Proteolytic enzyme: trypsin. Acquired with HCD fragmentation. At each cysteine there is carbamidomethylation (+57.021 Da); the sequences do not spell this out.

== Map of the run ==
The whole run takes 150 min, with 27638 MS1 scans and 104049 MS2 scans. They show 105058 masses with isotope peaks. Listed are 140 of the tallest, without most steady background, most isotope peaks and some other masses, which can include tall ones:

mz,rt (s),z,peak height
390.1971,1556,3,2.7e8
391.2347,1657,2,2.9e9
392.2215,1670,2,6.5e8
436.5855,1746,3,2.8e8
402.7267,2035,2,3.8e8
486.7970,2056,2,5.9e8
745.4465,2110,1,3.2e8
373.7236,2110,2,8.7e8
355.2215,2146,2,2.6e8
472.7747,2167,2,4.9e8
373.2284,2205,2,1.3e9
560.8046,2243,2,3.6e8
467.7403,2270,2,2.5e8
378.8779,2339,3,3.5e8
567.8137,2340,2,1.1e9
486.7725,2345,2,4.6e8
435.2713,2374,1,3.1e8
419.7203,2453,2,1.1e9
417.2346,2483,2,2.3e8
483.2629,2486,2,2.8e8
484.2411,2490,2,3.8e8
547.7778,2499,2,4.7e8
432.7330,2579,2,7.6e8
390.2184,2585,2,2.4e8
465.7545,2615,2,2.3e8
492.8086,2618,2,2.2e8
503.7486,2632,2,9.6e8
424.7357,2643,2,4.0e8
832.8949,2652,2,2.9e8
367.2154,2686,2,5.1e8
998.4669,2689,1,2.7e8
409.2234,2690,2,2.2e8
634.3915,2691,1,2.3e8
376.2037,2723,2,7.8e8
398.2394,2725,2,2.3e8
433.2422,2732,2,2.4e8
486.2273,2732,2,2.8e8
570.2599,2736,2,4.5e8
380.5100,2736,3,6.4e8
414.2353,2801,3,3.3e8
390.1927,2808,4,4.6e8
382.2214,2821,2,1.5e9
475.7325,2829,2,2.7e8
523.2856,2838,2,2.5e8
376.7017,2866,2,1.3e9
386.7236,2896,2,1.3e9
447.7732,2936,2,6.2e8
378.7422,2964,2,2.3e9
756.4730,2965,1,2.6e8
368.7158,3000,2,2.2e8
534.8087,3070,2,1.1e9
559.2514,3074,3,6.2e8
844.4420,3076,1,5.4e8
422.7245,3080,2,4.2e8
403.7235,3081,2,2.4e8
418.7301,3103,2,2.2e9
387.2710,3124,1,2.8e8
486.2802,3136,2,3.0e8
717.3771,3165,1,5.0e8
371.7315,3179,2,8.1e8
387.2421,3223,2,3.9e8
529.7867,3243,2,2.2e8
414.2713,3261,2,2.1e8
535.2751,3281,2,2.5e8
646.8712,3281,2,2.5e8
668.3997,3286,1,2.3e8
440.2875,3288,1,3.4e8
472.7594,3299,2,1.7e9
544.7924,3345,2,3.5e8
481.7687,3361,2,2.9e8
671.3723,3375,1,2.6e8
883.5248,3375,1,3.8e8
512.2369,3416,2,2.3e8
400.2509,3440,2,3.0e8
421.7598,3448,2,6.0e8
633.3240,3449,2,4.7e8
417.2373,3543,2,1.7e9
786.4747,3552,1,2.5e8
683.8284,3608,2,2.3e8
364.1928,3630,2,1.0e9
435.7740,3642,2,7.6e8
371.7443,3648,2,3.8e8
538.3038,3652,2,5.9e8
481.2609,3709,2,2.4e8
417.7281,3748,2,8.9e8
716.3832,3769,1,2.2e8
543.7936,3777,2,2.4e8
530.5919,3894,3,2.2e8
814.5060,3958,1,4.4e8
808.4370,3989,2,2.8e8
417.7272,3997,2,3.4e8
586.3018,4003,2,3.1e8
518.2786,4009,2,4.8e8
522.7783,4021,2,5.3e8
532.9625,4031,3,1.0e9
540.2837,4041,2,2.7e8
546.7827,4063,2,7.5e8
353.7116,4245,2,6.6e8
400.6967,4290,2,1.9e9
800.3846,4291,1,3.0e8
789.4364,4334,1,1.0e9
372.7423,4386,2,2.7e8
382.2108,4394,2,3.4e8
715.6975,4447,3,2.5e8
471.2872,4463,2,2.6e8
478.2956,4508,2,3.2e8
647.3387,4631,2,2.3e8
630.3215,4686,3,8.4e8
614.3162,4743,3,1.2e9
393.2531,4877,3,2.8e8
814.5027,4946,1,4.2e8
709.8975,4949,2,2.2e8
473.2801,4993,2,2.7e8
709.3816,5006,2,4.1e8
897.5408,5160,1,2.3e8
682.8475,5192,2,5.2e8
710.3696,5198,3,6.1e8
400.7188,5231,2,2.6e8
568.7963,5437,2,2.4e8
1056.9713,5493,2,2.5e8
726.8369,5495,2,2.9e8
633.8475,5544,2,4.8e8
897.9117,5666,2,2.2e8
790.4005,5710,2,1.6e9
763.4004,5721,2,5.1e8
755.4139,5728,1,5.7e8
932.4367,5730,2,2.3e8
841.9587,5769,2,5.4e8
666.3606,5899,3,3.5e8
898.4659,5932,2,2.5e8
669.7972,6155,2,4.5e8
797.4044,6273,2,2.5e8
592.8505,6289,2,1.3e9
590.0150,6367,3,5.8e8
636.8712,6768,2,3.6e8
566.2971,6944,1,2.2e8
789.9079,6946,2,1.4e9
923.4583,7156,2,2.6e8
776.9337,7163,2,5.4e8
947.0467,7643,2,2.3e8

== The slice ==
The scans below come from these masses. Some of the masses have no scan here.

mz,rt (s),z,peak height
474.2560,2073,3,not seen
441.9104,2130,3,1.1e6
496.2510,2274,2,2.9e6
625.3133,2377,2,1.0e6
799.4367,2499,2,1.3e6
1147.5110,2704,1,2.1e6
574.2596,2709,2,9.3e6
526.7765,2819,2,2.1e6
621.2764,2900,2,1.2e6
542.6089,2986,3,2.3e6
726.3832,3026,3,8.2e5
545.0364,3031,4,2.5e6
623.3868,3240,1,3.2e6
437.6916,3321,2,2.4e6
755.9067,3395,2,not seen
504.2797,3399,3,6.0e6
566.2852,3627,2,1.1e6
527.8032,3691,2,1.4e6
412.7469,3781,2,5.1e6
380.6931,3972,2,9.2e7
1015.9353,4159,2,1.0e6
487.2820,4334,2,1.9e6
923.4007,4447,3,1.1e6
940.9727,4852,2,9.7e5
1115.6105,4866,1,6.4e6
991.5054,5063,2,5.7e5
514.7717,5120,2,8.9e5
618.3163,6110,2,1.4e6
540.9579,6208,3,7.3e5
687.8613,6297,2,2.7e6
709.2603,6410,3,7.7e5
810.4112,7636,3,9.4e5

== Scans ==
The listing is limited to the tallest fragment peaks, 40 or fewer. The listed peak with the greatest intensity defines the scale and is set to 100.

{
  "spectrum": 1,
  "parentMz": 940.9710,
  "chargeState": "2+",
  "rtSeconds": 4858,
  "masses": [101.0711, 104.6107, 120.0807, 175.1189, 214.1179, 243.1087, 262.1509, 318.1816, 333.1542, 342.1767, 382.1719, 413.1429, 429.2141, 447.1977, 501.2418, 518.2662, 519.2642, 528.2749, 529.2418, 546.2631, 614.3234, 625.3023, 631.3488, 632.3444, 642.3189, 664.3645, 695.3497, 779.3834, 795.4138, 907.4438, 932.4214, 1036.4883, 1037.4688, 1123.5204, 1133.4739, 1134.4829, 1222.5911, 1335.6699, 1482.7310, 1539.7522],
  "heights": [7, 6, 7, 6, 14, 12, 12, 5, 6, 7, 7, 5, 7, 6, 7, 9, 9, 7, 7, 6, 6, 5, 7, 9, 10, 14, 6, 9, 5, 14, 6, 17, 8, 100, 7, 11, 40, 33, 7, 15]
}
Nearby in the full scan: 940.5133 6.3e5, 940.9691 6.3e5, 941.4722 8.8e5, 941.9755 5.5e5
Possible peptides:
1) VNQGFLVSEQDTSTISR	confident
Fragment assignments:
y10+	1123.5204
y11+	1222.5911
y12+	1335.6699
y9+	1036.4883
y14+	1539.7522
y8+	907.4438
y6+	664.3645
b2+	214.1179
y2+	262.1509
NQ internal	243.1087
b6-NH3+	642.3189
y7+	779.3834
Imm-Q	101.0711
b3+	342.1767
y13+	1482.7310
b5-NH3+	529.2418
b4-NH3+	382.1719
Imm-F	120.0807
QGF internal	333.1542
y1+	175.1189
NQGF internal	447.1977
b5+	546.2631
GFL internal	318.1816

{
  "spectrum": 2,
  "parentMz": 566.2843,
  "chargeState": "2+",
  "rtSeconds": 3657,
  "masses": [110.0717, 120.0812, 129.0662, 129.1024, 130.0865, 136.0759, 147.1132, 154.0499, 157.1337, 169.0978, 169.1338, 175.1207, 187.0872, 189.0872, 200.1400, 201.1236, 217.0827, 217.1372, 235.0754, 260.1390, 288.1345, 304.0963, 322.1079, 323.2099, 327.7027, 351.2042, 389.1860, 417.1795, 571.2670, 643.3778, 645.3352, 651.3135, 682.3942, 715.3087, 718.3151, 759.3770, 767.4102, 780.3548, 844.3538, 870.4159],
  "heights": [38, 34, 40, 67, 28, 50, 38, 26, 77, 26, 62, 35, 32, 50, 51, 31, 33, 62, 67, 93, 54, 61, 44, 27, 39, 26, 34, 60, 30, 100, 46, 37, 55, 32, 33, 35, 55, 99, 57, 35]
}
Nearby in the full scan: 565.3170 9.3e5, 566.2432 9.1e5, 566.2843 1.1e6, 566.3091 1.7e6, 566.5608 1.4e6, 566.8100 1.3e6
Possible peptides:
1) IMQNPTHYK	likely
Fragment assignments:
y1-H2O+	129.1024
a2+	217.1372
Imm-Y	136.0759
y5+	645.3352
Imm-H	110.0717
y1+	147.1132
y6+	759.3770
y7-NH3+	870.4159
y1-NH3+	130.0865

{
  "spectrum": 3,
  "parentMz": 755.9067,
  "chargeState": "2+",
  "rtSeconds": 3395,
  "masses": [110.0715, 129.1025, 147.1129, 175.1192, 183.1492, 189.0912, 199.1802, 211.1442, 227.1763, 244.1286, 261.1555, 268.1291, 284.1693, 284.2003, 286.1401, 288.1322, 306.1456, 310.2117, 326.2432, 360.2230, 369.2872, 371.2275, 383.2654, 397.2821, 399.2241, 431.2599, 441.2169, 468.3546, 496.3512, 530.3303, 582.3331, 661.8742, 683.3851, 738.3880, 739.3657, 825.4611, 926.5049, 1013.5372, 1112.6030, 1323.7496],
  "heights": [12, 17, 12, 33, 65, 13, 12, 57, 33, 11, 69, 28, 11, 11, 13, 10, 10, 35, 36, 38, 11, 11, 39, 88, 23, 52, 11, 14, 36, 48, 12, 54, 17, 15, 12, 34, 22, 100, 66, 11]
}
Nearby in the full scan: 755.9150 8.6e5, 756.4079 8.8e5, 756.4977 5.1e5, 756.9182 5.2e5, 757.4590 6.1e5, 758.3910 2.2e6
Possible peptides:
1) STPIVSTAATGLQHK	probable
Fragment assignments:
y10+	1013.5372
y11+	1112.6030
y13++	661.8742
PIV internal	310.2117
y8+	825.4611
b3-H2O+	268.1291
b4+	399.2241
y9+	926.5049
y6+	683.3851
y1-H2O+	129.1025
b3+	286.1401
Imm-H	110.0715
y5+	582.3331
y1+	147.1129
y2+	284.1693
TAA internal	244.1286
a4+	371.2275

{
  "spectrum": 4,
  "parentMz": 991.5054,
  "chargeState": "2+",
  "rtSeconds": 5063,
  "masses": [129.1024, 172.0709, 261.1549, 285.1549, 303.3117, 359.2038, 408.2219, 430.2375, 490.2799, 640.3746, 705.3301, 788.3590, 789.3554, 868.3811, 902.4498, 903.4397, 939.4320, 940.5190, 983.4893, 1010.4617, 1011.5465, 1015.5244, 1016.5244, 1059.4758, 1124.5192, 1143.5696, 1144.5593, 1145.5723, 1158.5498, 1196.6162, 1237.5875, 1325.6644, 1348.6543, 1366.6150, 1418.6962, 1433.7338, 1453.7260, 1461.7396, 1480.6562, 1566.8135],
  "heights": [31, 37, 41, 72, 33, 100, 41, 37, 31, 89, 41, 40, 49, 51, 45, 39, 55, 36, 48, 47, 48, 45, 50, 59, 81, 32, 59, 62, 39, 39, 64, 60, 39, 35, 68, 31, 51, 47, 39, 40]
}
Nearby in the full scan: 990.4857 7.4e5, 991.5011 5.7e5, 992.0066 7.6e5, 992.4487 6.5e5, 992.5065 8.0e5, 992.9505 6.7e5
Possible peptides:
1) GNIMLQENAATQAPLAPSR	confident
Fragment assignments:
y3+	359.2038
y6+	640.3746
b3+	285.1549
y13+	1325.6644
y14+	1453.7260
y10+	1011.5465
y15+	1566.8135
y12+	1196.6162
y4+	430.2375
b2+	172.0709
y9+	940.5190

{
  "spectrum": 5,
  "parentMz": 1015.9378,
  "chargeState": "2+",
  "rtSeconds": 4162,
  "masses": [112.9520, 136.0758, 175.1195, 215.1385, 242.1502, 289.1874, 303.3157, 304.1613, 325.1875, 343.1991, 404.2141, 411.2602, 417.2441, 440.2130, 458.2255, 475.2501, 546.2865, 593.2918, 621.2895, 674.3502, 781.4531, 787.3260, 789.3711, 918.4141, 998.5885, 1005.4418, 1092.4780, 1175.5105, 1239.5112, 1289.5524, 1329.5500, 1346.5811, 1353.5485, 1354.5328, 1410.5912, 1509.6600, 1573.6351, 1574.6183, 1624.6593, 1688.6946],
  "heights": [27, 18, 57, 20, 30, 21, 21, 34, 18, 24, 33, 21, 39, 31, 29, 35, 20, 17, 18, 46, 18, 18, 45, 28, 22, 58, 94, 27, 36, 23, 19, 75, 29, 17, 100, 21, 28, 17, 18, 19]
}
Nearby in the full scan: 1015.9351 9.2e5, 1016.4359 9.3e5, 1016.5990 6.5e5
Possible peptides:
1) AGITDYGNM(+15.99)SSEDQELER	confident
Fragment assignments:
y12+	1410.5912
y9+	1092.4780
y12-CH4SO+	1346.5811
y8+	1005.4418
y1+	175.1195
y5+	674.3502
y6+	789.3711
y3+	417.2441
y10+	1239.5112
y2+	304.1613
b5-H2O+	440.2130
b3+	242.1502
b5+	458.2255
y11+	1353.5485
y7+	918.4141
y13+	1573.6351
y10-CH4SO+	1175.5105
b4+	343.1991
y11-CH4SO+	1289.5524
y4+	546.2865
IT internal	215.1385
y14+	1688.6946
b4-H2O+	325.1875
b6+	621.2895
y13++	787.3260
Imm-Y	136.0758
a6+	593.2918

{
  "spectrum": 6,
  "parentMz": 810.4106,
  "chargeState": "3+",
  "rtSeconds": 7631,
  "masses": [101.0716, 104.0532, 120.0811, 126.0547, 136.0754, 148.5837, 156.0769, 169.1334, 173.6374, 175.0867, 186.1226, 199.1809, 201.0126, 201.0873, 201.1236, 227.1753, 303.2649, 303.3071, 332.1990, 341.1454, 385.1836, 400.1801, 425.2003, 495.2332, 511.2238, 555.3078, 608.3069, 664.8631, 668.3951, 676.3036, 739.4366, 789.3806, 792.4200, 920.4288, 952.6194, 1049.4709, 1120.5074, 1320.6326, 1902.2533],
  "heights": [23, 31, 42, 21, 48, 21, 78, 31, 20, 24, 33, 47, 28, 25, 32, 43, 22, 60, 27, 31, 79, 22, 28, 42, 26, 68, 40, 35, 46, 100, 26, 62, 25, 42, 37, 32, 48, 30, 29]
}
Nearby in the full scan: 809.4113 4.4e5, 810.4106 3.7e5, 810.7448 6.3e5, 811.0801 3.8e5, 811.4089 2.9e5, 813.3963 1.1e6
Possible peptides:
1) LIQEALAQGNASLAEMIYQTQH	confident
Fragment assignments:
y5+	676.3036
y3+	385.1836
y1+	156.0769
b5+	555.3078
y6+	789.3806
Imm-Y	136.0754
y9+	1120.5074
a2+	199.1809
b6+	668.3951
b2+	227.1753
y7+	920.4288
y4-H2O+	495.2332
y8+	1049.4709
SL internal	201.1236
Imm-M	104.0532
y11+	1320.6326
b7+	739.4366
EA internal	201.0873
Imm-Q	101.0716

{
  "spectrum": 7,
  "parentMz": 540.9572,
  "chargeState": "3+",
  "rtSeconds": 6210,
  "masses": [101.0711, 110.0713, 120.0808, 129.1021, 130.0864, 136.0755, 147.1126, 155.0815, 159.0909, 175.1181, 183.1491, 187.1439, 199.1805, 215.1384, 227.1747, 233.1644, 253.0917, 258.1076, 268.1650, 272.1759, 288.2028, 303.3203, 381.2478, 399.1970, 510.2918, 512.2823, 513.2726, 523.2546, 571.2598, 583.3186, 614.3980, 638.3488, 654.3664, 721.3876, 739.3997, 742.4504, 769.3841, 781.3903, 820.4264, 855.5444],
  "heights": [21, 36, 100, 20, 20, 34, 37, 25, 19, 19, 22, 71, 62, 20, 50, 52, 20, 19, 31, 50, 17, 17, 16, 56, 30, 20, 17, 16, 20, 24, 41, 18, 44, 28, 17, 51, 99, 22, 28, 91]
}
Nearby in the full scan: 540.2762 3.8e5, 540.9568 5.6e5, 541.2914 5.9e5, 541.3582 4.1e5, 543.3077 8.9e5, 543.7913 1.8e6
Possible peptides:
1) PGLLEQTIDAAIHDK	confident
Fragment assignments:
y7+	769.3841
y3+	399.1970
y1+	147.1126
Imm-H	110.0713
b3+	268.1650
b5+	510.2918
b7-H2O+	721.3876
b2+	155.0815
y5+	583.3186
Imm-Q	101.0711
y1-NH3+	130.0864
y1-H2O+	129.1021
y4+	512.2823
DAA internal	258.1076
b6+	638.3488
b7+	739.3997
b4+	381.2478

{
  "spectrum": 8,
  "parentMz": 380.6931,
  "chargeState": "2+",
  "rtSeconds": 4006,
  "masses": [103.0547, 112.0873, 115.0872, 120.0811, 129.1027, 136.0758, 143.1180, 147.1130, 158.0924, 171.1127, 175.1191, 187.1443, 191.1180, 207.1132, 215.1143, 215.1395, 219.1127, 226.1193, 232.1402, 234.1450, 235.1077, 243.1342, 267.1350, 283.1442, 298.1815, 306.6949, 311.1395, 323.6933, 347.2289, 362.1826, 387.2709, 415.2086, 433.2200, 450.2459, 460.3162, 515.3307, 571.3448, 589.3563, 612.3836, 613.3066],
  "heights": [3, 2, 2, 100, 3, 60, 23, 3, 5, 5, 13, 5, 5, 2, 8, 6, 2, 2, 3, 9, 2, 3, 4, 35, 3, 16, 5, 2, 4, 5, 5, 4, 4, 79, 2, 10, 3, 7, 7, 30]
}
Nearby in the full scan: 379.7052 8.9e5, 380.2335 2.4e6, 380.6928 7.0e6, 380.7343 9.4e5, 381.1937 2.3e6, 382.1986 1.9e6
Possible peptides: no peptide assigned

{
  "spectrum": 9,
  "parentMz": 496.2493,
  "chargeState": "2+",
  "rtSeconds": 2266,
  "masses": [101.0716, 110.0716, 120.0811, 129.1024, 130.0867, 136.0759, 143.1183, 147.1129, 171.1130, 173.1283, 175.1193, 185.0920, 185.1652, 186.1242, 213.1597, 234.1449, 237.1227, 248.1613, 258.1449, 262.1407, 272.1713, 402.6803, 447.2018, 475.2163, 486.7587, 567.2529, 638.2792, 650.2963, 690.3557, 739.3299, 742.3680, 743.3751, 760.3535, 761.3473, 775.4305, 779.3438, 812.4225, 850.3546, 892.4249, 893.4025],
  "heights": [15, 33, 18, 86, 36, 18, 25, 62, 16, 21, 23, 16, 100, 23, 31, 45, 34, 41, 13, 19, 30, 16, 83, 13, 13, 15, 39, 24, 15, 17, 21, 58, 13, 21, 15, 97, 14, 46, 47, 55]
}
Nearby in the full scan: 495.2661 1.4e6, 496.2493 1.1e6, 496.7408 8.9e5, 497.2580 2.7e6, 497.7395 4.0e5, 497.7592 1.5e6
Possible peptides:
1) VLEDDSVSK	confident
Fragment assignments:
a2+	185.1652
y7+	779.3438
y1-H2O+	129.1024
y1+	147.1129
y8+	892.4249
y2+	234.1449
y1-NH3+	130.0867
b2+	213.1597
y6+	650.2963

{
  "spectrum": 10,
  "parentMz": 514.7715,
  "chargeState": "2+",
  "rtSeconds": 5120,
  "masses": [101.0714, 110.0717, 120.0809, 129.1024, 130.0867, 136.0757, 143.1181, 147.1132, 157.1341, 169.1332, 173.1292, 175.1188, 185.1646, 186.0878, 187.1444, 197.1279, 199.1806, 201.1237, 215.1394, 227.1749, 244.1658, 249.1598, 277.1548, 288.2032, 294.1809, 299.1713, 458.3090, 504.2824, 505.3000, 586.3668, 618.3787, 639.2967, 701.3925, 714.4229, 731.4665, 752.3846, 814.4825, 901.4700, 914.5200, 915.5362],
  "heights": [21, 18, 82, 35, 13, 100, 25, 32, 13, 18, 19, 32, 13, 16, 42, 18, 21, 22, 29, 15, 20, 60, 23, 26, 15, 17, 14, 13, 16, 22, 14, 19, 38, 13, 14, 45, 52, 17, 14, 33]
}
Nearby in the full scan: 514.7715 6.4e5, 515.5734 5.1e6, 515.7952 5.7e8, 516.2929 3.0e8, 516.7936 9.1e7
Possible peptides:
1) LYLTDEFK	likely
Fragment assignments:
Imm-Y	136.0757
Imm-F	120.0809
a2+	249.1598
y6+	752.3846
y1-H2O+	129.1024
y1+	147.1132
b2+	277.1548
y5+	639.2967
y2+	294.1809
y1-NH3+	130.0867

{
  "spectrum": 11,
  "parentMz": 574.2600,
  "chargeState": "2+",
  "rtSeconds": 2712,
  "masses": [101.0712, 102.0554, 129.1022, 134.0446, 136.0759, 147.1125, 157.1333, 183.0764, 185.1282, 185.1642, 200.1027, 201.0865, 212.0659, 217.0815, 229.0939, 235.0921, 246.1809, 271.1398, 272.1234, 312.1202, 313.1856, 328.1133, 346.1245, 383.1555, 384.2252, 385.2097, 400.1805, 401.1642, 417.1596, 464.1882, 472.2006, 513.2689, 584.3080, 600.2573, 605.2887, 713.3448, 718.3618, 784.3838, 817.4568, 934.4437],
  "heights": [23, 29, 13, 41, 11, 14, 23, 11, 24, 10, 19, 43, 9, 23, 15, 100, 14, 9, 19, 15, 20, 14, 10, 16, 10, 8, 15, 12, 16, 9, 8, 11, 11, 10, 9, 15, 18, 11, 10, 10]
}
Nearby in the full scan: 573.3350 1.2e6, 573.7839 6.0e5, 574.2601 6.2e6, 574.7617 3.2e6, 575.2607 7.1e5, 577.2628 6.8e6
Possible peptides:
1) IAQAEAEAETD	confident
Fragment assignments:
y2+	235.0921
AE internal	201.0865
y1+	134.0446
Imm-E	102.0554
b2+	185.1282
Imm-Q	101.0712
a2+	157.1333
y2-H2O+	217.0815
b3+	313.1856
AEA internal	272.1234
AQ internal	200.1027
y4-H2O+	417.1596
AQAE internal	400.1805
b7+	713.3448
AEAE internal	401.1642
b8+	784.3838
AE-H2O internal	183.0764
b6+	584.3080
b5+	513.2689
y3-H2O+	346.1245
b4+	384.2252
AQA internal	271.1398

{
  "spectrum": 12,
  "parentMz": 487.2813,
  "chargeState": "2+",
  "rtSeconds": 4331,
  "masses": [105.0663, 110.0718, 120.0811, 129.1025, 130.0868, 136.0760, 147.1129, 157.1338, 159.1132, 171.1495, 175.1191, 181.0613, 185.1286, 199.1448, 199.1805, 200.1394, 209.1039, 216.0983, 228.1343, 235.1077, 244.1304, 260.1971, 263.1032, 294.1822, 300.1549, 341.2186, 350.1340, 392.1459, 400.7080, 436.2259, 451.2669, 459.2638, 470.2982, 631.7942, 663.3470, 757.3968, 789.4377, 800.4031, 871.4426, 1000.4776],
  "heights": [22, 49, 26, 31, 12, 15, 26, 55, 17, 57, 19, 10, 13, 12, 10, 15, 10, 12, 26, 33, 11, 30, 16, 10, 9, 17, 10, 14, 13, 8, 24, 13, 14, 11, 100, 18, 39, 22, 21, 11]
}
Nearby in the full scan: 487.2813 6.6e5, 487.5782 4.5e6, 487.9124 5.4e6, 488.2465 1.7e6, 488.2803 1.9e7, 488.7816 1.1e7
Possible peptides:
1) AIDALETIK	confident
Fragment assignments:
a2+	157.1338
y7+	789.4377
y1-H2O+	129.1025
y2+	260.1971
y1+	147.1129
b2+	185.1286
y1-NH3+	130.0868
b3+	300.1549

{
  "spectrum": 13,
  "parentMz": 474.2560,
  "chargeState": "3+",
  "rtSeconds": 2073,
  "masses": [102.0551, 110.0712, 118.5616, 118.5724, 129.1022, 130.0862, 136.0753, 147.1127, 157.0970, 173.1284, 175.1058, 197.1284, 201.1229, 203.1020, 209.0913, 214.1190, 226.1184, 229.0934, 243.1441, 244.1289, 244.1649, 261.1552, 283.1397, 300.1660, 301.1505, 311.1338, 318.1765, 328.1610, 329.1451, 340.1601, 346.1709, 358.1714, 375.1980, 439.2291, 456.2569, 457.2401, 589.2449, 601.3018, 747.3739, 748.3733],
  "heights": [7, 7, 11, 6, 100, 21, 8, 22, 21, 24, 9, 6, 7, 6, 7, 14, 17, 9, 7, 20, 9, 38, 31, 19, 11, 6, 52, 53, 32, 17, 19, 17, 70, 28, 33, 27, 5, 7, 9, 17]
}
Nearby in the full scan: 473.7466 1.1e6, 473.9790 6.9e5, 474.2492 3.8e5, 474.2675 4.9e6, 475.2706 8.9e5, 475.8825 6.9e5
Possible peptides:
1) TTTTATETEIKPK	possible
Fragment assignments:
y1-H2O+	129.1022
y1+	147.1127
y1-NH3+	130.0862
y2+	244.1649
a2+	175.1058
Imm-E	102.0551
b2+	203.1020

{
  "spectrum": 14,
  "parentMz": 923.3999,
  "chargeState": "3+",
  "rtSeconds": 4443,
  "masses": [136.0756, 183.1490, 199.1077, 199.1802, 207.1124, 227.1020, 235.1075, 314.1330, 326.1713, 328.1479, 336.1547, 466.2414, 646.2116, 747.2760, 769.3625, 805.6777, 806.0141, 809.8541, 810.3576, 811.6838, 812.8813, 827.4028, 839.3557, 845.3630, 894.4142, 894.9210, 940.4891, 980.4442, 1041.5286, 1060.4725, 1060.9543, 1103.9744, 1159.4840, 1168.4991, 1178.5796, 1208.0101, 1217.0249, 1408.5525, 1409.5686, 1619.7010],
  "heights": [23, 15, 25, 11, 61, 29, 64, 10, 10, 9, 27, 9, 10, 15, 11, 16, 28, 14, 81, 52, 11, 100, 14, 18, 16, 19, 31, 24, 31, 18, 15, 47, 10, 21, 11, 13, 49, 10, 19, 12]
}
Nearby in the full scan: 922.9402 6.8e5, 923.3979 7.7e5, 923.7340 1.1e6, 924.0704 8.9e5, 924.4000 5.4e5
Possible peptides:
1) AYTPESCGDYSSGTNHTLPTYGYAR	confident
Fragment assignments:
y7+	827.4028
b2+	235.1075
a2+	207.1124
y22+++	811.6838
y22++	1217.0249
y20++	1103.9744
y9+	1041.5286
y8+	940.4891
PE internal	227.1020
b3+	336.1547
TP internal	199.1077
y18++	980.4442
Imm-Y	136.0756
y21++	1168.4991
y16++ isotope	894.9210
y23+++	845.3630
y19++	1060.4725
y16++	894.4142
y22-H2O++	1208.0101
y15++	812.8813
y10+	1178.5796
y14++	769.3625
PES internal	314.1330
PESCGD internal	646.2116
y21-H2O++	1159.4840
y4+	466.2414
TPE internal	328.1479

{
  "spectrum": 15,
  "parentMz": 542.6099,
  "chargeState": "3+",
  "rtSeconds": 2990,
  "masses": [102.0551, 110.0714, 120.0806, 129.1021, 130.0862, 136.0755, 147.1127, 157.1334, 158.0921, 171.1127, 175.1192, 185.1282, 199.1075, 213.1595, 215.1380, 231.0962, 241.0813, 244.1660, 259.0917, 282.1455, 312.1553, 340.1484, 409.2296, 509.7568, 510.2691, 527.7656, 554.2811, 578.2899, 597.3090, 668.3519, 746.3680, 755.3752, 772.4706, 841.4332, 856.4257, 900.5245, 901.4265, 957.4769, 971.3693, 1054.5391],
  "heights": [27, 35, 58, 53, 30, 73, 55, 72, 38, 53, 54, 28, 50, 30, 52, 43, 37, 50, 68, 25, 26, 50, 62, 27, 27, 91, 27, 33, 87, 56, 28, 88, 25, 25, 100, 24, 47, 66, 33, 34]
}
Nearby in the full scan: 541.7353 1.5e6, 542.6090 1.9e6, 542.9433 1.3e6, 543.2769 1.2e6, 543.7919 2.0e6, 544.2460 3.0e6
Possible peptides:
1) EEVLTPTTSASTPHR	confident
Fragment assignments:
y8+	856.4257
y10++	527.7656
y7+	755.3752
y5+	597.3090
b2+	259.0917
y9+	957.4769
y3+	409.2296
y6+	668.3519
y1+	175.1192
TP-CO internal	171.1127
LT internal	215.1380
TP internal	199.1075
b3-H2O+	340.1484
a2+	231.0962
y1-NH3+	158.0921
b2-H2O+	241.0813
Imm-H	110.0714
y10+	1054.5391
y11++	578.2899
VL internal	213.1595
a1+	102.0551
y4+	510.2691
b5-H2O+	554.2811

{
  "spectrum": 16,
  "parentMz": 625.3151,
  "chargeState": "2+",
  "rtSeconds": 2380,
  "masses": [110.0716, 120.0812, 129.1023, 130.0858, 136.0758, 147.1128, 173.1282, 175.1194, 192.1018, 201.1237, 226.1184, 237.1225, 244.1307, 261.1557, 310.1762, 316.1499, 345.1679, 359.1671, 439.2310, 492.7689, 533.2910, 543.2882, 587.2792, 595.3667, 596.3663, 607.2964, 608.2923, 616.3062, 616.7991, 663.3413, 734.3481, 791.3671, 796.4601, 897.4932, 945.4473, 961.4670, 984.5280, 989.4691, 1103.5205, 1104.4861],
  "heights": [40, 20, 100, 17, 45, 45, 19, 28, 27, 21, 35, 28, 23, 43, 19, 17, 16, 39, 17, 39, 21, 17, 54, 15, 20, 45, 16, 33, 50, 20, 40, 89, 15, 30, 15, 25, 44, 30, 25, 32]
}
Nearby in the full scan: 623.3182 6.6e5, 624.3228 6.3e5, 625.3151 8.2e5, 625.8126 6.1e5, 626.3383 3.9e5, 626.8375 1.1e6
Possible peptides:
1) RSDVEFGPTNK	confident
Fragment assignments:
y1-H2O+	129.1023
b7+	791.3671
b5+	587.2792
precursor-NH3++	616.7991
y1+	147.1128
y2+	261.1557
b6+	734.3481
b3+	359.1671
precursor-H2O++	616.3062
b9+	989.4691
b10+	1103.5205
y2-NH3+	244.1307
Imm-F	120.0812
y6+	663.3413
y1-NH3+	130.0858

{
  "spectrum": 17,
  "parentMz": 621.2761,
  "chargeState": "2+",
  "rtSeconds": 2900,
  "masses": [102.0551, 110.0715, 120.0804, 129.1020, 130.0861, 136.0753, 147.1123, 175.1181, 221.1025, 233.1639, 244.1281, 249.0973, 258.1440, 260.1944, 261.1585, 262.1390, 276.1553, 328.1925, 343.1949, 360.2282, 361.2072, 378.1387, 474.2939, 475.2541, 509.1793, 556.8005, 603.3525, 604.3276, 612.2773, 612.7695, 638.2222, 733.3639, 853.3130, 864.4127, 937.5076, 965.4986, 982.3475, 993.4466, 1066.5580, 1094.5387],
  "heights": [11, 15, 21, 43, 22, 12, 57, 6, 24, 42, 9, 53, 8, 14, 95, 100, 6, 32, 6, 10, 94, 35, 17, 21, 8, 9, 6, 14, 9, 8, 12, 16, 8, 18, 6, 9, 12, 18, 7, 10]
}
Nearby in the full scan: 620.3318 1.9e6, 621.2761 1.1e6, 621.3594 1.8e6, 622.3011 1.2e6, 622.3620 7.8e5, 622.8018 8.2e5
Possible peptides:
1) (-17.03)-QHEMETNELK	confident
Fragment assignments:
y1+	147.1123
b2+	249.0973
y1-H2O+	129.1020
b3+	378.1387
a2+	221.1025
y1-NH3+	130.0861
y7+	864.4127
y8+	993.4466
y6+	733.3639
Imm-H	110.0715
y2+	260.1944
y5+	604.3276
b8+	982.3475
b5+	638.2222
Imm-E	102.0551
precursor-H2O++	612.2773
precursor-NH3++	612.7695
b7+	853.3130
b4+	509.1793

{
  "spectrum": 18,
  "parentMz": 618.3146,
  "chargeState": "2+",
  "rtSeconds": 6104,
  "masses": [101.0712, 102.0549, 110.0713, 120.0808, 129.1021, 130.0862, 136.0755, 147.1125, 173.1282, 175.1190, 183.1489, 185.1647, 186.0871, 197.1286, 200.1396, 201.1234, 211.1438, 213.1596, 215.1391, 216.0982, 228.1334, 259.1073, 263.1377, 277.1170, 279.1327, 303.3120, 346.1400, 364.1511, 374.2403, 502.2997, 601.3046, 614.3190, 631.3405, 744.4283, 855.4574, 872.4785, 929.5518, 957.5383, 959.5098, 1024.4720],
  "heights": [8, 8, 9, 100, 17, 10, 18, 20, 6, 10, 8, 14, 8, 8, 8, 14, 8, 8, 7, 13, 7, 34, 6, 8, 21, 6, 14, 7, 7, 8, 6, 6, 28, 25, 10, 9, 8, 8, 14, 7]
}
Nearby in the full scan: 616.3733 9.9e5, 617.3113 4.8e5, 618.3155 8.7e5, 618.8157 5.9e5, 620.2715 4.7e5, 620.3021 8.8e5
Possible peptides:
1) (+42.01)-SFSQLEQNIK	confident
Fragment assignments:
Imm-F	120.0808
b2-H2O+	259.1073
y5+	631.3405
y6+	744.4283
y1+	147.1125
y1-H2O+	129.1021
y8+	959.5098
b3-H2O+	346.1400
SQ internal	216.0982
y1-NH3+	130.0862
y7-NH3+	855.4574
y7+	872.4785
Imm-Q	101.0712
b2+	277.1170
y4+	502.2997
NI-CO internal	200.1396
a1+	102.0549
NI internal	228.1334
b3+	364.1511
y3+	374.2403
y5-NH3+	614.3190

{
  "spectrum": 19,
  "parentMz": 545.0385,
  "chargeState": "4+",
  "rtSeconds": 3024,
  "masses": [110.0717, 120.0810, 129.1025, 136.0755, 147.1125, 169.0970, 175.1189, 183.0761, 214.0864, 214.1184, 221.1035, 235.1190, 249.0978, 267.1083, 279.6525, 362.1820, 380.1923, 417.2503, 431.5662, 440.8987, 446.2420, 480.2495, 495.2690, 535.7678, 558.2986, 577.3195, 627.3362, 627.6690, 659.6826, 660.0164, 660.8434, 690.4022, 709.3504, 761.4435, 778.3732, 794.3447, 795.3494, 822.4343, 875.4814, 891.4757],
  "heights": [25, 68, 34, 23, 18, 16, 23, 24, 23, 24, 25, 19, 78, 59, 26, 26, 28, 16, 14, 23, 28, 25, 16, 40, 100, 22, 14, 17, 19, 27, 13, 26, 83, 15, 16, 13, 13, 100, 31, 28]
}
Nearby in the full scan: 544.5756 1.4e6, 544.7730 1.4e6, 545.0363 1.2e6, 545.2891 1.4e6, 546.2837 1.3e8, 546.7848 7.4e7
Possible peptides:
1) (+42.01)-SAPAADHNAAKPIPHVPQASR	probable
Fragment assignments:
y5+	558.2986
y8++	446.2420
y8+	891.4757
y19+++ isotope	660.0164
y5++	279.6525
Imm-H	110.0717
b2-H2O+	183.0761
y1+	175.1189
y19+++	659.6826
y18+++ isotope	627.6690
y18+++	627.3362

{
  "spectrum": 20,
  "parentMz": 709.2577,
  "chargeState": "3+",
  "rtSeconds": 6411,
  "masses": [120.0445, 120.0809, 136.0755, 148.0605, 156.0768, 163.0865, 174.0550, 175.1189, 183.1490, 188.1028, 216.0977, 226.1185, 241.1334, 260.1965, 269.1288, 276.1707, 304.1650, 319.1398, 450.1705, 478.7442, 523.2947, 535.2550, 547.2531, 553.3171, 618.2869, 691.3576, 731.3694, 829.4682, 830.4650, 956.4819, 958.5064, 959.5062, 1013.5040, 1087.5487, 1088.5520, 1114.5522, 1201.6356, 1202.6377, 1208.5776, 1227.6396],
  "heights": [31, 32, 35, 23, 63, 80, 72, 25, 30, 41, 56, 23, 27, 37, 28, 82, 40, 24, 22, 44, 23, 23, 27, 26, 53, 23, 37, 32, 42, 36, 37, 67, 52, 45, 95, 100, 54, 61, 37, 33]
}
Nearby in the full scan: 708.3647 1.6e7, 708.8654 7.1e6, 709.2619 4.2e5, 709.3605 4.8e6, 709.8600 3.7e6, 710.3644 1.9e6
Possible peptides: unidentified

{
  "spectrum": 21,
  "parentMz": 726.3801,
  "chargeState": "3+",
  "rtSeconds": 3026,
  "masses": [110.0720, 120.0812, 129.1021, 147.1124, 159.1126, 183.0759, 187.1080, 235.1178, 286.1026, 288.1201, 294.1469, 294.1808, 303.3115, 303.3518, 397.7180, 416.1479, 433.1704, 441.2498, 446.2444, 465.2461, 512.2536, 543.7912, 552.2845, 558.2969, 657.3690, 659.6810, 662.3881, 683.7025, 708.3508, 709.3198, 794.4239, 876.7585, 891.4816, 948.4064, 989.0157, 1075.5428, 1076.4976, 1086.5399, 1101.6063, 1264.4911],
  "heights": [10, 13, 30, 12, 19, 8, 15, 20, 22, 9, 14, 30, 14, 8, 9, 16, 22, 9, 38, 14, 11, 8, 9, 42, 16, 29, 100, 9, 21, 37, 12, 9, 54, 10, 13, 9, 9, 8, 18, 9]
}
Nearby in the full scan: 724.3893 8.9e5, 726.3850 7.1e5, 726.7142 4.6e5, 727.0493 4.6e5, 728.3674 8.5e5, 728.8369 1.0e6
Same neutral mass as scan 19, at another charge and at about the same time. Recurring here: scan 19's y5+, y8+, y8++ and y19+++.
Possible peptides:
1) (+42.01)-SAPAADHNAAKPIPHVPQASR	probable
Fragment assignments:
y8+	891.4816
y5+	558.2969
y8++	446.2444
y19+++	659.6810
y10+	1101.6063
y6+	657.3690
y19++	989.0157
y7+	794.4239
b10+	948.4064
Imm-H	110.0720
y7++	397.7180
b11+	1076.4976
b2-H2O+	183.0759

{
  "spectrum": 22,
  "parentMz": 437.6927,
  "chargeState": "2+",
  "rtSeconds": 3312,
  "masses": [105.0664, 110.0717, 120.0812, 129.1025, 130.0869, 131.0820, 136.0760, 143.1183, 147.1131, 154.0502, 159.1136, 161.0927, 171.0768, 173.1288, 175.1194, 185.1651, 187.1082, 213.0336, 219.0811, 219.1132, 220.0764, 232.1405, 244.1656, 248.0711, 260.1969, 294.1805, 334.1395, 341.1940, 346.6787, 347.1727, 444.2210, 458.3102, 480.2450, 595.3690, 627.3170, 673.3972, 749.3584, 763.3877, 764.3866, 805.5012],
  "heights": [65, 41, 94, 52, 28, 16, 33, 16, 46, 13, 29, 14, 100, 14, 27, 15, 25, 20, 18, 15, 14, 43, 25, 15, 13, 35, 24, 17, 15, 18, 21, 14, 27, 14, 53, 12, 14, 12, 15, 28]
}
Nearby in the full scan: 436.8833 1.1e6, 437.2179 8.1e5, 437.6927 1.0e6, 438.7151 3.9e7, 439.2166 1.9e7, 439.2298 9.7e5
Possible peptides:
1) SCFGEFK	probable
Fragment assignments:
Imm-F	120.0812
y5+	627.3170
y1-H2O+	129.1025
y1+	147.1131
y2+	294.1805
y1-NH3+	130.0869
y4+	480.2450
FGE internal	334.1395
b2+	248.0711
a2+	220.0764

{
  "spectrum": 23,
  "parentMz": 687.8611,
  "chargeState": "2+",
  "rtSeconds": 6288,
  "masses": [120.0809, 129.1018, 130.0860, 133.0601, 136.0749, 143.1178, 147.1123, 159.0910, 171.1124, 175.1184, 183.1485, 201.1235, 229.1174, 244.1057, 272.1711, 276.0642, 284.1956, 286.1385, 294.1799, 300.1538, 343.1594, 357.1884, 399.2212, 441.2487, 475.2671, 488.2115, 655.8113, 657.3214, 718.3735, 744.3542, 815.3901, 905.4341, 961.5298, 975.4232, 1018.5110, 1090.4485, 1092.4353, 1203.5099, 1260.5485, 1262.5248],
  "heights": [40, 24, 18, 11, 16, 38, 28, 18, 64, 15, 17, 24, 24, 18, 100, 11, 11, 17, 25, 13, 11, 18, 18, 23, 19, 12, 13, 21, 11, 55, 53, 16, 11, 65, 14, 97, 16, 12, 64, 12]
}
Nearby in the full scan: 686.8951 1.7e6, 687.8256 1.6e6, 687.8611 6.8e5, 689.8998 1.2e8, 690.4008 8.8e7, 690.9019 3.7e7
Possible peptides:
1) WGLINYQIDPR	confident
Fragment assignments:
y2+	272.1711
b2+	244.1057
b3+	357.1884
Imm-W	159.0910
y7+	905.4341
Imm-Y	136.0749
y1+	175.1184
y8+	1018.5110

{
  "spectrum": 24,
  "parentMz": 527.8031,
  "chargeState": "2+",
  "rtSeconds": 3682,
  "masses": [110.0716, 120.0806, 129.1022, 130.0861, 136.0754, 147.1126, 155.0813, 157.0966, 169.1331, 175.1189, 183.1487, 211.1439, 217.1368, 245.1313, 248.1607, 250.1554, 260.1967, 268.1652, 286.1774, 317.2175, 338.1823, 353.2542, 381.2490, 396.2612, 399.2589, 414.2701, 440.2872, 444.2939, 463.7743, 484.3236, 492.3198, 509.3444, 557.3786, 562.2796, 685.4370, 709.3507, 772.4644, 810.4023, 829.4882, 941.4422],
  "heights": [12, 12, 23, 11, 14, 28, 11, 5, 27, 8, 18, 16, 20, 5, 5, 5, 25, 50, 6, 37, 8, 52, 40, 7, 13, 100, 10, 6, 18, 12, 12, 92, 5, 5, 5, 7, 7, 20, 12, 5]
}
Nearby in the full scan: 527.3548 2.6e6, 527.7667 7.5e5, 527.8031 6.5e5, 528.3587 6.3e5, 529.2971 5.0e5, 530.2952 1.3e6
Possible peptides:
1) AGPGSQLVIGR	probable
Fragment assignments:
y9++	463.7743
y8+	829.4882
y1+	175.1189
y7+	772.4644
y4+	444.2939
y6+	685.4370
y5+	557.3786

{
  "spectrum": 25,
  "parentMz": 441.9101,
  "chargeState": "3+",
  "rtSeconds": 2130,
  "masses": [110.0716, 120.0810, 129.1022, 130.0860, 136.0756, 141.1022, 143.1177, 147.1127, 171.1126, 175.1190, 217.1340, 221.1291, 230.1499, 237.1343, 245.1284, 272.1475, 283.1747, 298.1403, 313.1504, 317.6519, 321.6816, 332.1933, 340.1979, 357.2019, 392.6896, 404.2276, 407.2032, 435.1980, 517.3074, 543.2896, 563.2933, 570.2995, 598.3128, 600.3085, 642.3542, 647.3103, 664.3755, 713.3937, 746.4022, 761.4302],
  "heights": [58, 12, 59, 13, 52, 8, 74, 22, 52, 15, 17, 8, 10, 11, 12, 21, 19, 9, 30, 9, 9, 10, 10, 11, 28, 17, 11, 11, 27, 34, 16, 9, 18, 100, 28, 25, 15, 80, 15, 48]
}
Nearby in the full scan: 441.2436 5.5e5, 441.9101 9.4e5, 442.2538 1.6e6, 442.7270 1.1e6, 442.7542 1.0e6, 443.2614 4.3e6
Possible peptides:
1) KPAEHPFISAAR	confident
Fragment assignments:
Imm-H	110.0716
y7+	761.4302
y5+	517.3074
y11++	598.3128
y4+	404.2276
b5+	563.2933
y1+	175.1190
y6+	664.3755
Imm-F	120.0810
PAEH internal	435.1980
PAE internal	298.1403

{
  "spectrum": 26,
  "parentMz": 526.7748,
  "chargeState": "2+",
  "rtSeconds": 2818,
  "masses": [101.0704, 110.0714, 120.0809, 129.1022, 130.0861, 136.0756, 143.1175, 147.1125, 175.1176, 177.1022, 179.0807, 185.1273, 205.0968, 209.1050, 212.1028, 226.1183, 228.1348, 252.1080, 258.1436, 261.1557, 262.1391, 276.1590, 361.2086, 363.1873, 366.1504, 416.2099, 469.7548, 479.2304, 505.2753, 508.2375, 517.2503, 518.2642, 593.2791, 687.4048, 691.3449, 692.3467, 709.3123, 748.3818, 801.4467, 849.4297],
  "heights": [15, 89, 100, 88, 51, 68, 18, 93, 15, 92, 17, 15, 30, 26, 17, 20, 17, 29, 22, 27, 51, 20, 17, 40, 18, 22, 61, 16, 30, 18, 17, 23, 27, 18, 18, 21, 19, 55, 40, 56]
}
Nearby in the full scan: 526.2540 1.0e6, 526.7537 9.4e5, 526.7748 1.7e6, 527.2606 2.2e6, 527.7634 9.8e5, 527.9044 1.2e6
Possible peptides:
1) (+43.01)-AHNINVVDK	probable
Fragment assignments:
y1+	147.1125
Imm-H	110.0714
y1-H2O+	129.1022
y8++	469.7548
y1-NH3+	130.0861
y2+	262.1391
y7+	801.4467
b2+	252.1080
b5+	593.2791
precursor-NH3++	518.2642
b6+	692.3467
y6+	687.4048
b3+	366.1504
y3+	361.2086
b4+	479.2304

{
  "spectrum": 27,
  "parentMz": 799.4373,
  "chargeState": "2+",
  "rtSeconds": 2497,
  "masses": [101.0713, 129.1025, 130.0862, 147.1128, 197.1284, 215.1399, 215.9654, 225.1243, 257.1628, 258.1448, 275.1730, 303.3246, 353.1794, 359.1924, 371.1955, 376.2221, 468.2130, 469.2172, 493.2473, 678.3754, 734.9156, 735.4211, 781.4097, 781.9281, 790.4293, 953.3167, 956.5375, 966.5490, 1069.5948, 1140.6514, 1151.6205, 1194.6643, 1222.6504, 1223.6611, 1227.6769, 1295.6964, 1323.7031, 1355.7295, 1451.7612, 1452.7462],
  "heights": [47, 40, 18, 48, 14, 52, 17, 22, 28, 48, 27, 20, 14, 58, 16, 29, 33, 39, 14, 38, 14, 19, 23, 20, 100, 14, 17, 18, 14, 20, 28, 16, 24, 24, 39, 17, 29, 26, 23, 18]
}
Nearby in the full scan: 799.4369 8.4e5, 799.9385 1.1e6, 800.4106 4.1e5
Possible peptides:
1) EIQSAIRPAGQATQK	confident
Fragment assignments:
precursor-H2O++	790.4293
y3-NH3+	359.1924
a2+	215.1399
y1+	147.1128
y2-NH3+	258.1448
Imm-Q	101.0713
y1-H2O+	129.1025
y12+	1227.6769
y13++	678.3754
b13+	1323.7031
y3+	376.2221
y2-H2O+	257.1628
b11+	1151.6205
y2+	275.1730
y13+	1355.7295
b12+ isotope	1223.6611
b12+	1222.6504
b7-NH3+	781.4097
b14+	1451.7612
b2-H2O+	225.1243
y11+	1140.6514
y14++ isotope	735.4211
b9+	966.5490
y1-NH3+	130.0862
y9+	956.5375
b3+	371.1955
a12+	1194.6643
y14++	734.9156
b3-H2O+	353.1794
y10+	1069.5948

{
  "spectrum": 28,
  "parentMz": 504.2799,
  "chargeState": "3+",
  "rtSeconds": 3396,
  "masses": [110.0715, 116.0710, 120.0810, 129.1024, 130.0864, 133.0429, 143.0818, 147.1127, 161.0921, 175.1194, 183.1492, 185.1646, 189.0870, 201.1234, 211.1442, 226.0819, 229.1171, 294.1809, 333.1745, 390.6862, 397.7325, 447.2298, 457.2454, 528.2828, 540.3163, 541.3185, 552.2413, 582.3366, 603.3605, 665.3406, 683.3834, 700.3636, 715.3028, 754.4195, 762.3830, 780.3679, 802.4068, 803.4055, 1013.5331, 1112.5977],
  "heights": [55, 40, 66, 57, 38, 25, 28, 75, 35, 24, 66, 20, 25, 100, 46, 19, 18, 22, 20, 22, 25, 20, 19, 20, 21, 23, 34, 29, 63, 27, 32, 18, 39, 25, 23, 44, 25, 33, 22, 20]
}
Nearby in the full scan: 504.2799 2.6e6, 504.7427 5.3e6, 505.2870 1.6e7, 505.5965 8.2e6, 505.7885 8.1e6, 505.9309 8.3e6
The same neutral mass as scan 3, in a different charge state and at about the same time. Shared peaks include that scan's y1+, y5+, y6+, y10+ and y11+.
Possible peptides:
1) STPIVSTAATGLQHK	confident
Fragment assignments:
y1+	147.1127
y1-H2O+	129.1024
Imm-H	110.0715
y1-NH3+	130.0864
a2+	161.0921
y6+	683.3834
y5+	582.3366
b2+	189.0870
y7+	754.4195
y10+	1013.5331
y11+	1112.5977

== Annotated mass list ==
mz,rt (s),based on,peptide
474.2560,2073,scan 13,TTTTATETEIKPK (uncertain)
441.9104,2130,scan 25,KPAEHPFISAAR
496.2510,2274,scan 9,VLEDDSVSK
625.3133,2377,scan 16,RSDVEFGPTNK
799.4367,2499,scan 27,EIQSAIRPAGQATQK
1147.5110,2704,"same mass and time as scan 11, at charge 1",IAQAEAEAETD
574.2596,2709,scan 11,IAQAEAEAETD
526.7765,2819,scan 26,(+43.01)-AHNINVVDK
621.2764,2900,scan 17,(-17.03)-QHEMETNELK
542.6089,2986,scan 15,EEVLTPTTSASTPHR
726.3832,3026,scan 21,(+42.01)-SAPAADHNAAKPIPHVPQASR
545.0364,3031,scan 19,(+42.01)-SAPAADHNAAKPIPHVPQASR
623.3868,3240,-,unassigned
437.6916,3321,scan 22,SCFGEFK
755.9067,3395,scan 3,STPIVSTAATGLQHK
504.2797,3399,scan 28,STPIVSTAATGLQHK
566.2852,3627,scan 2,IMQNPTHYK (uncertain)
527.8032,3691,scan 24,AGPGSQLVIGR
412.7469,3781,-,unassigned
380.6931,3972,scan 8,unassigned
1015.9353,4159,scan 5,AGITDYGNM(+15.99)SSEDQELER
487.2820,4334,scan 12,AIDALETIK
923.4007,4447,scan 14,AYTPESCGDYSSGTNHTLPTYGYAR
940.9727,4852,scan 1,VNQGFLVSEQDTSTISR
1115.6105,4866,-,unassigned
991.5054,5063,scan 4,GNIMLQENAATQAPLAPSR
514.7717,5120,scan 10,LYLTDEFK (uncertain)
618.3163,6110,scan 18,(+42.01)-SFSQLEQNIK
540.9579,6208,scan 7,PGLLEQTIDAAIHDK
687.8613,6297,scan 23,WGLINYQIDPR
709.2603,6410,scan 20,unassigned
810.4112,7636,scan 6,LIQEALAQGNASLAEMIYQTQH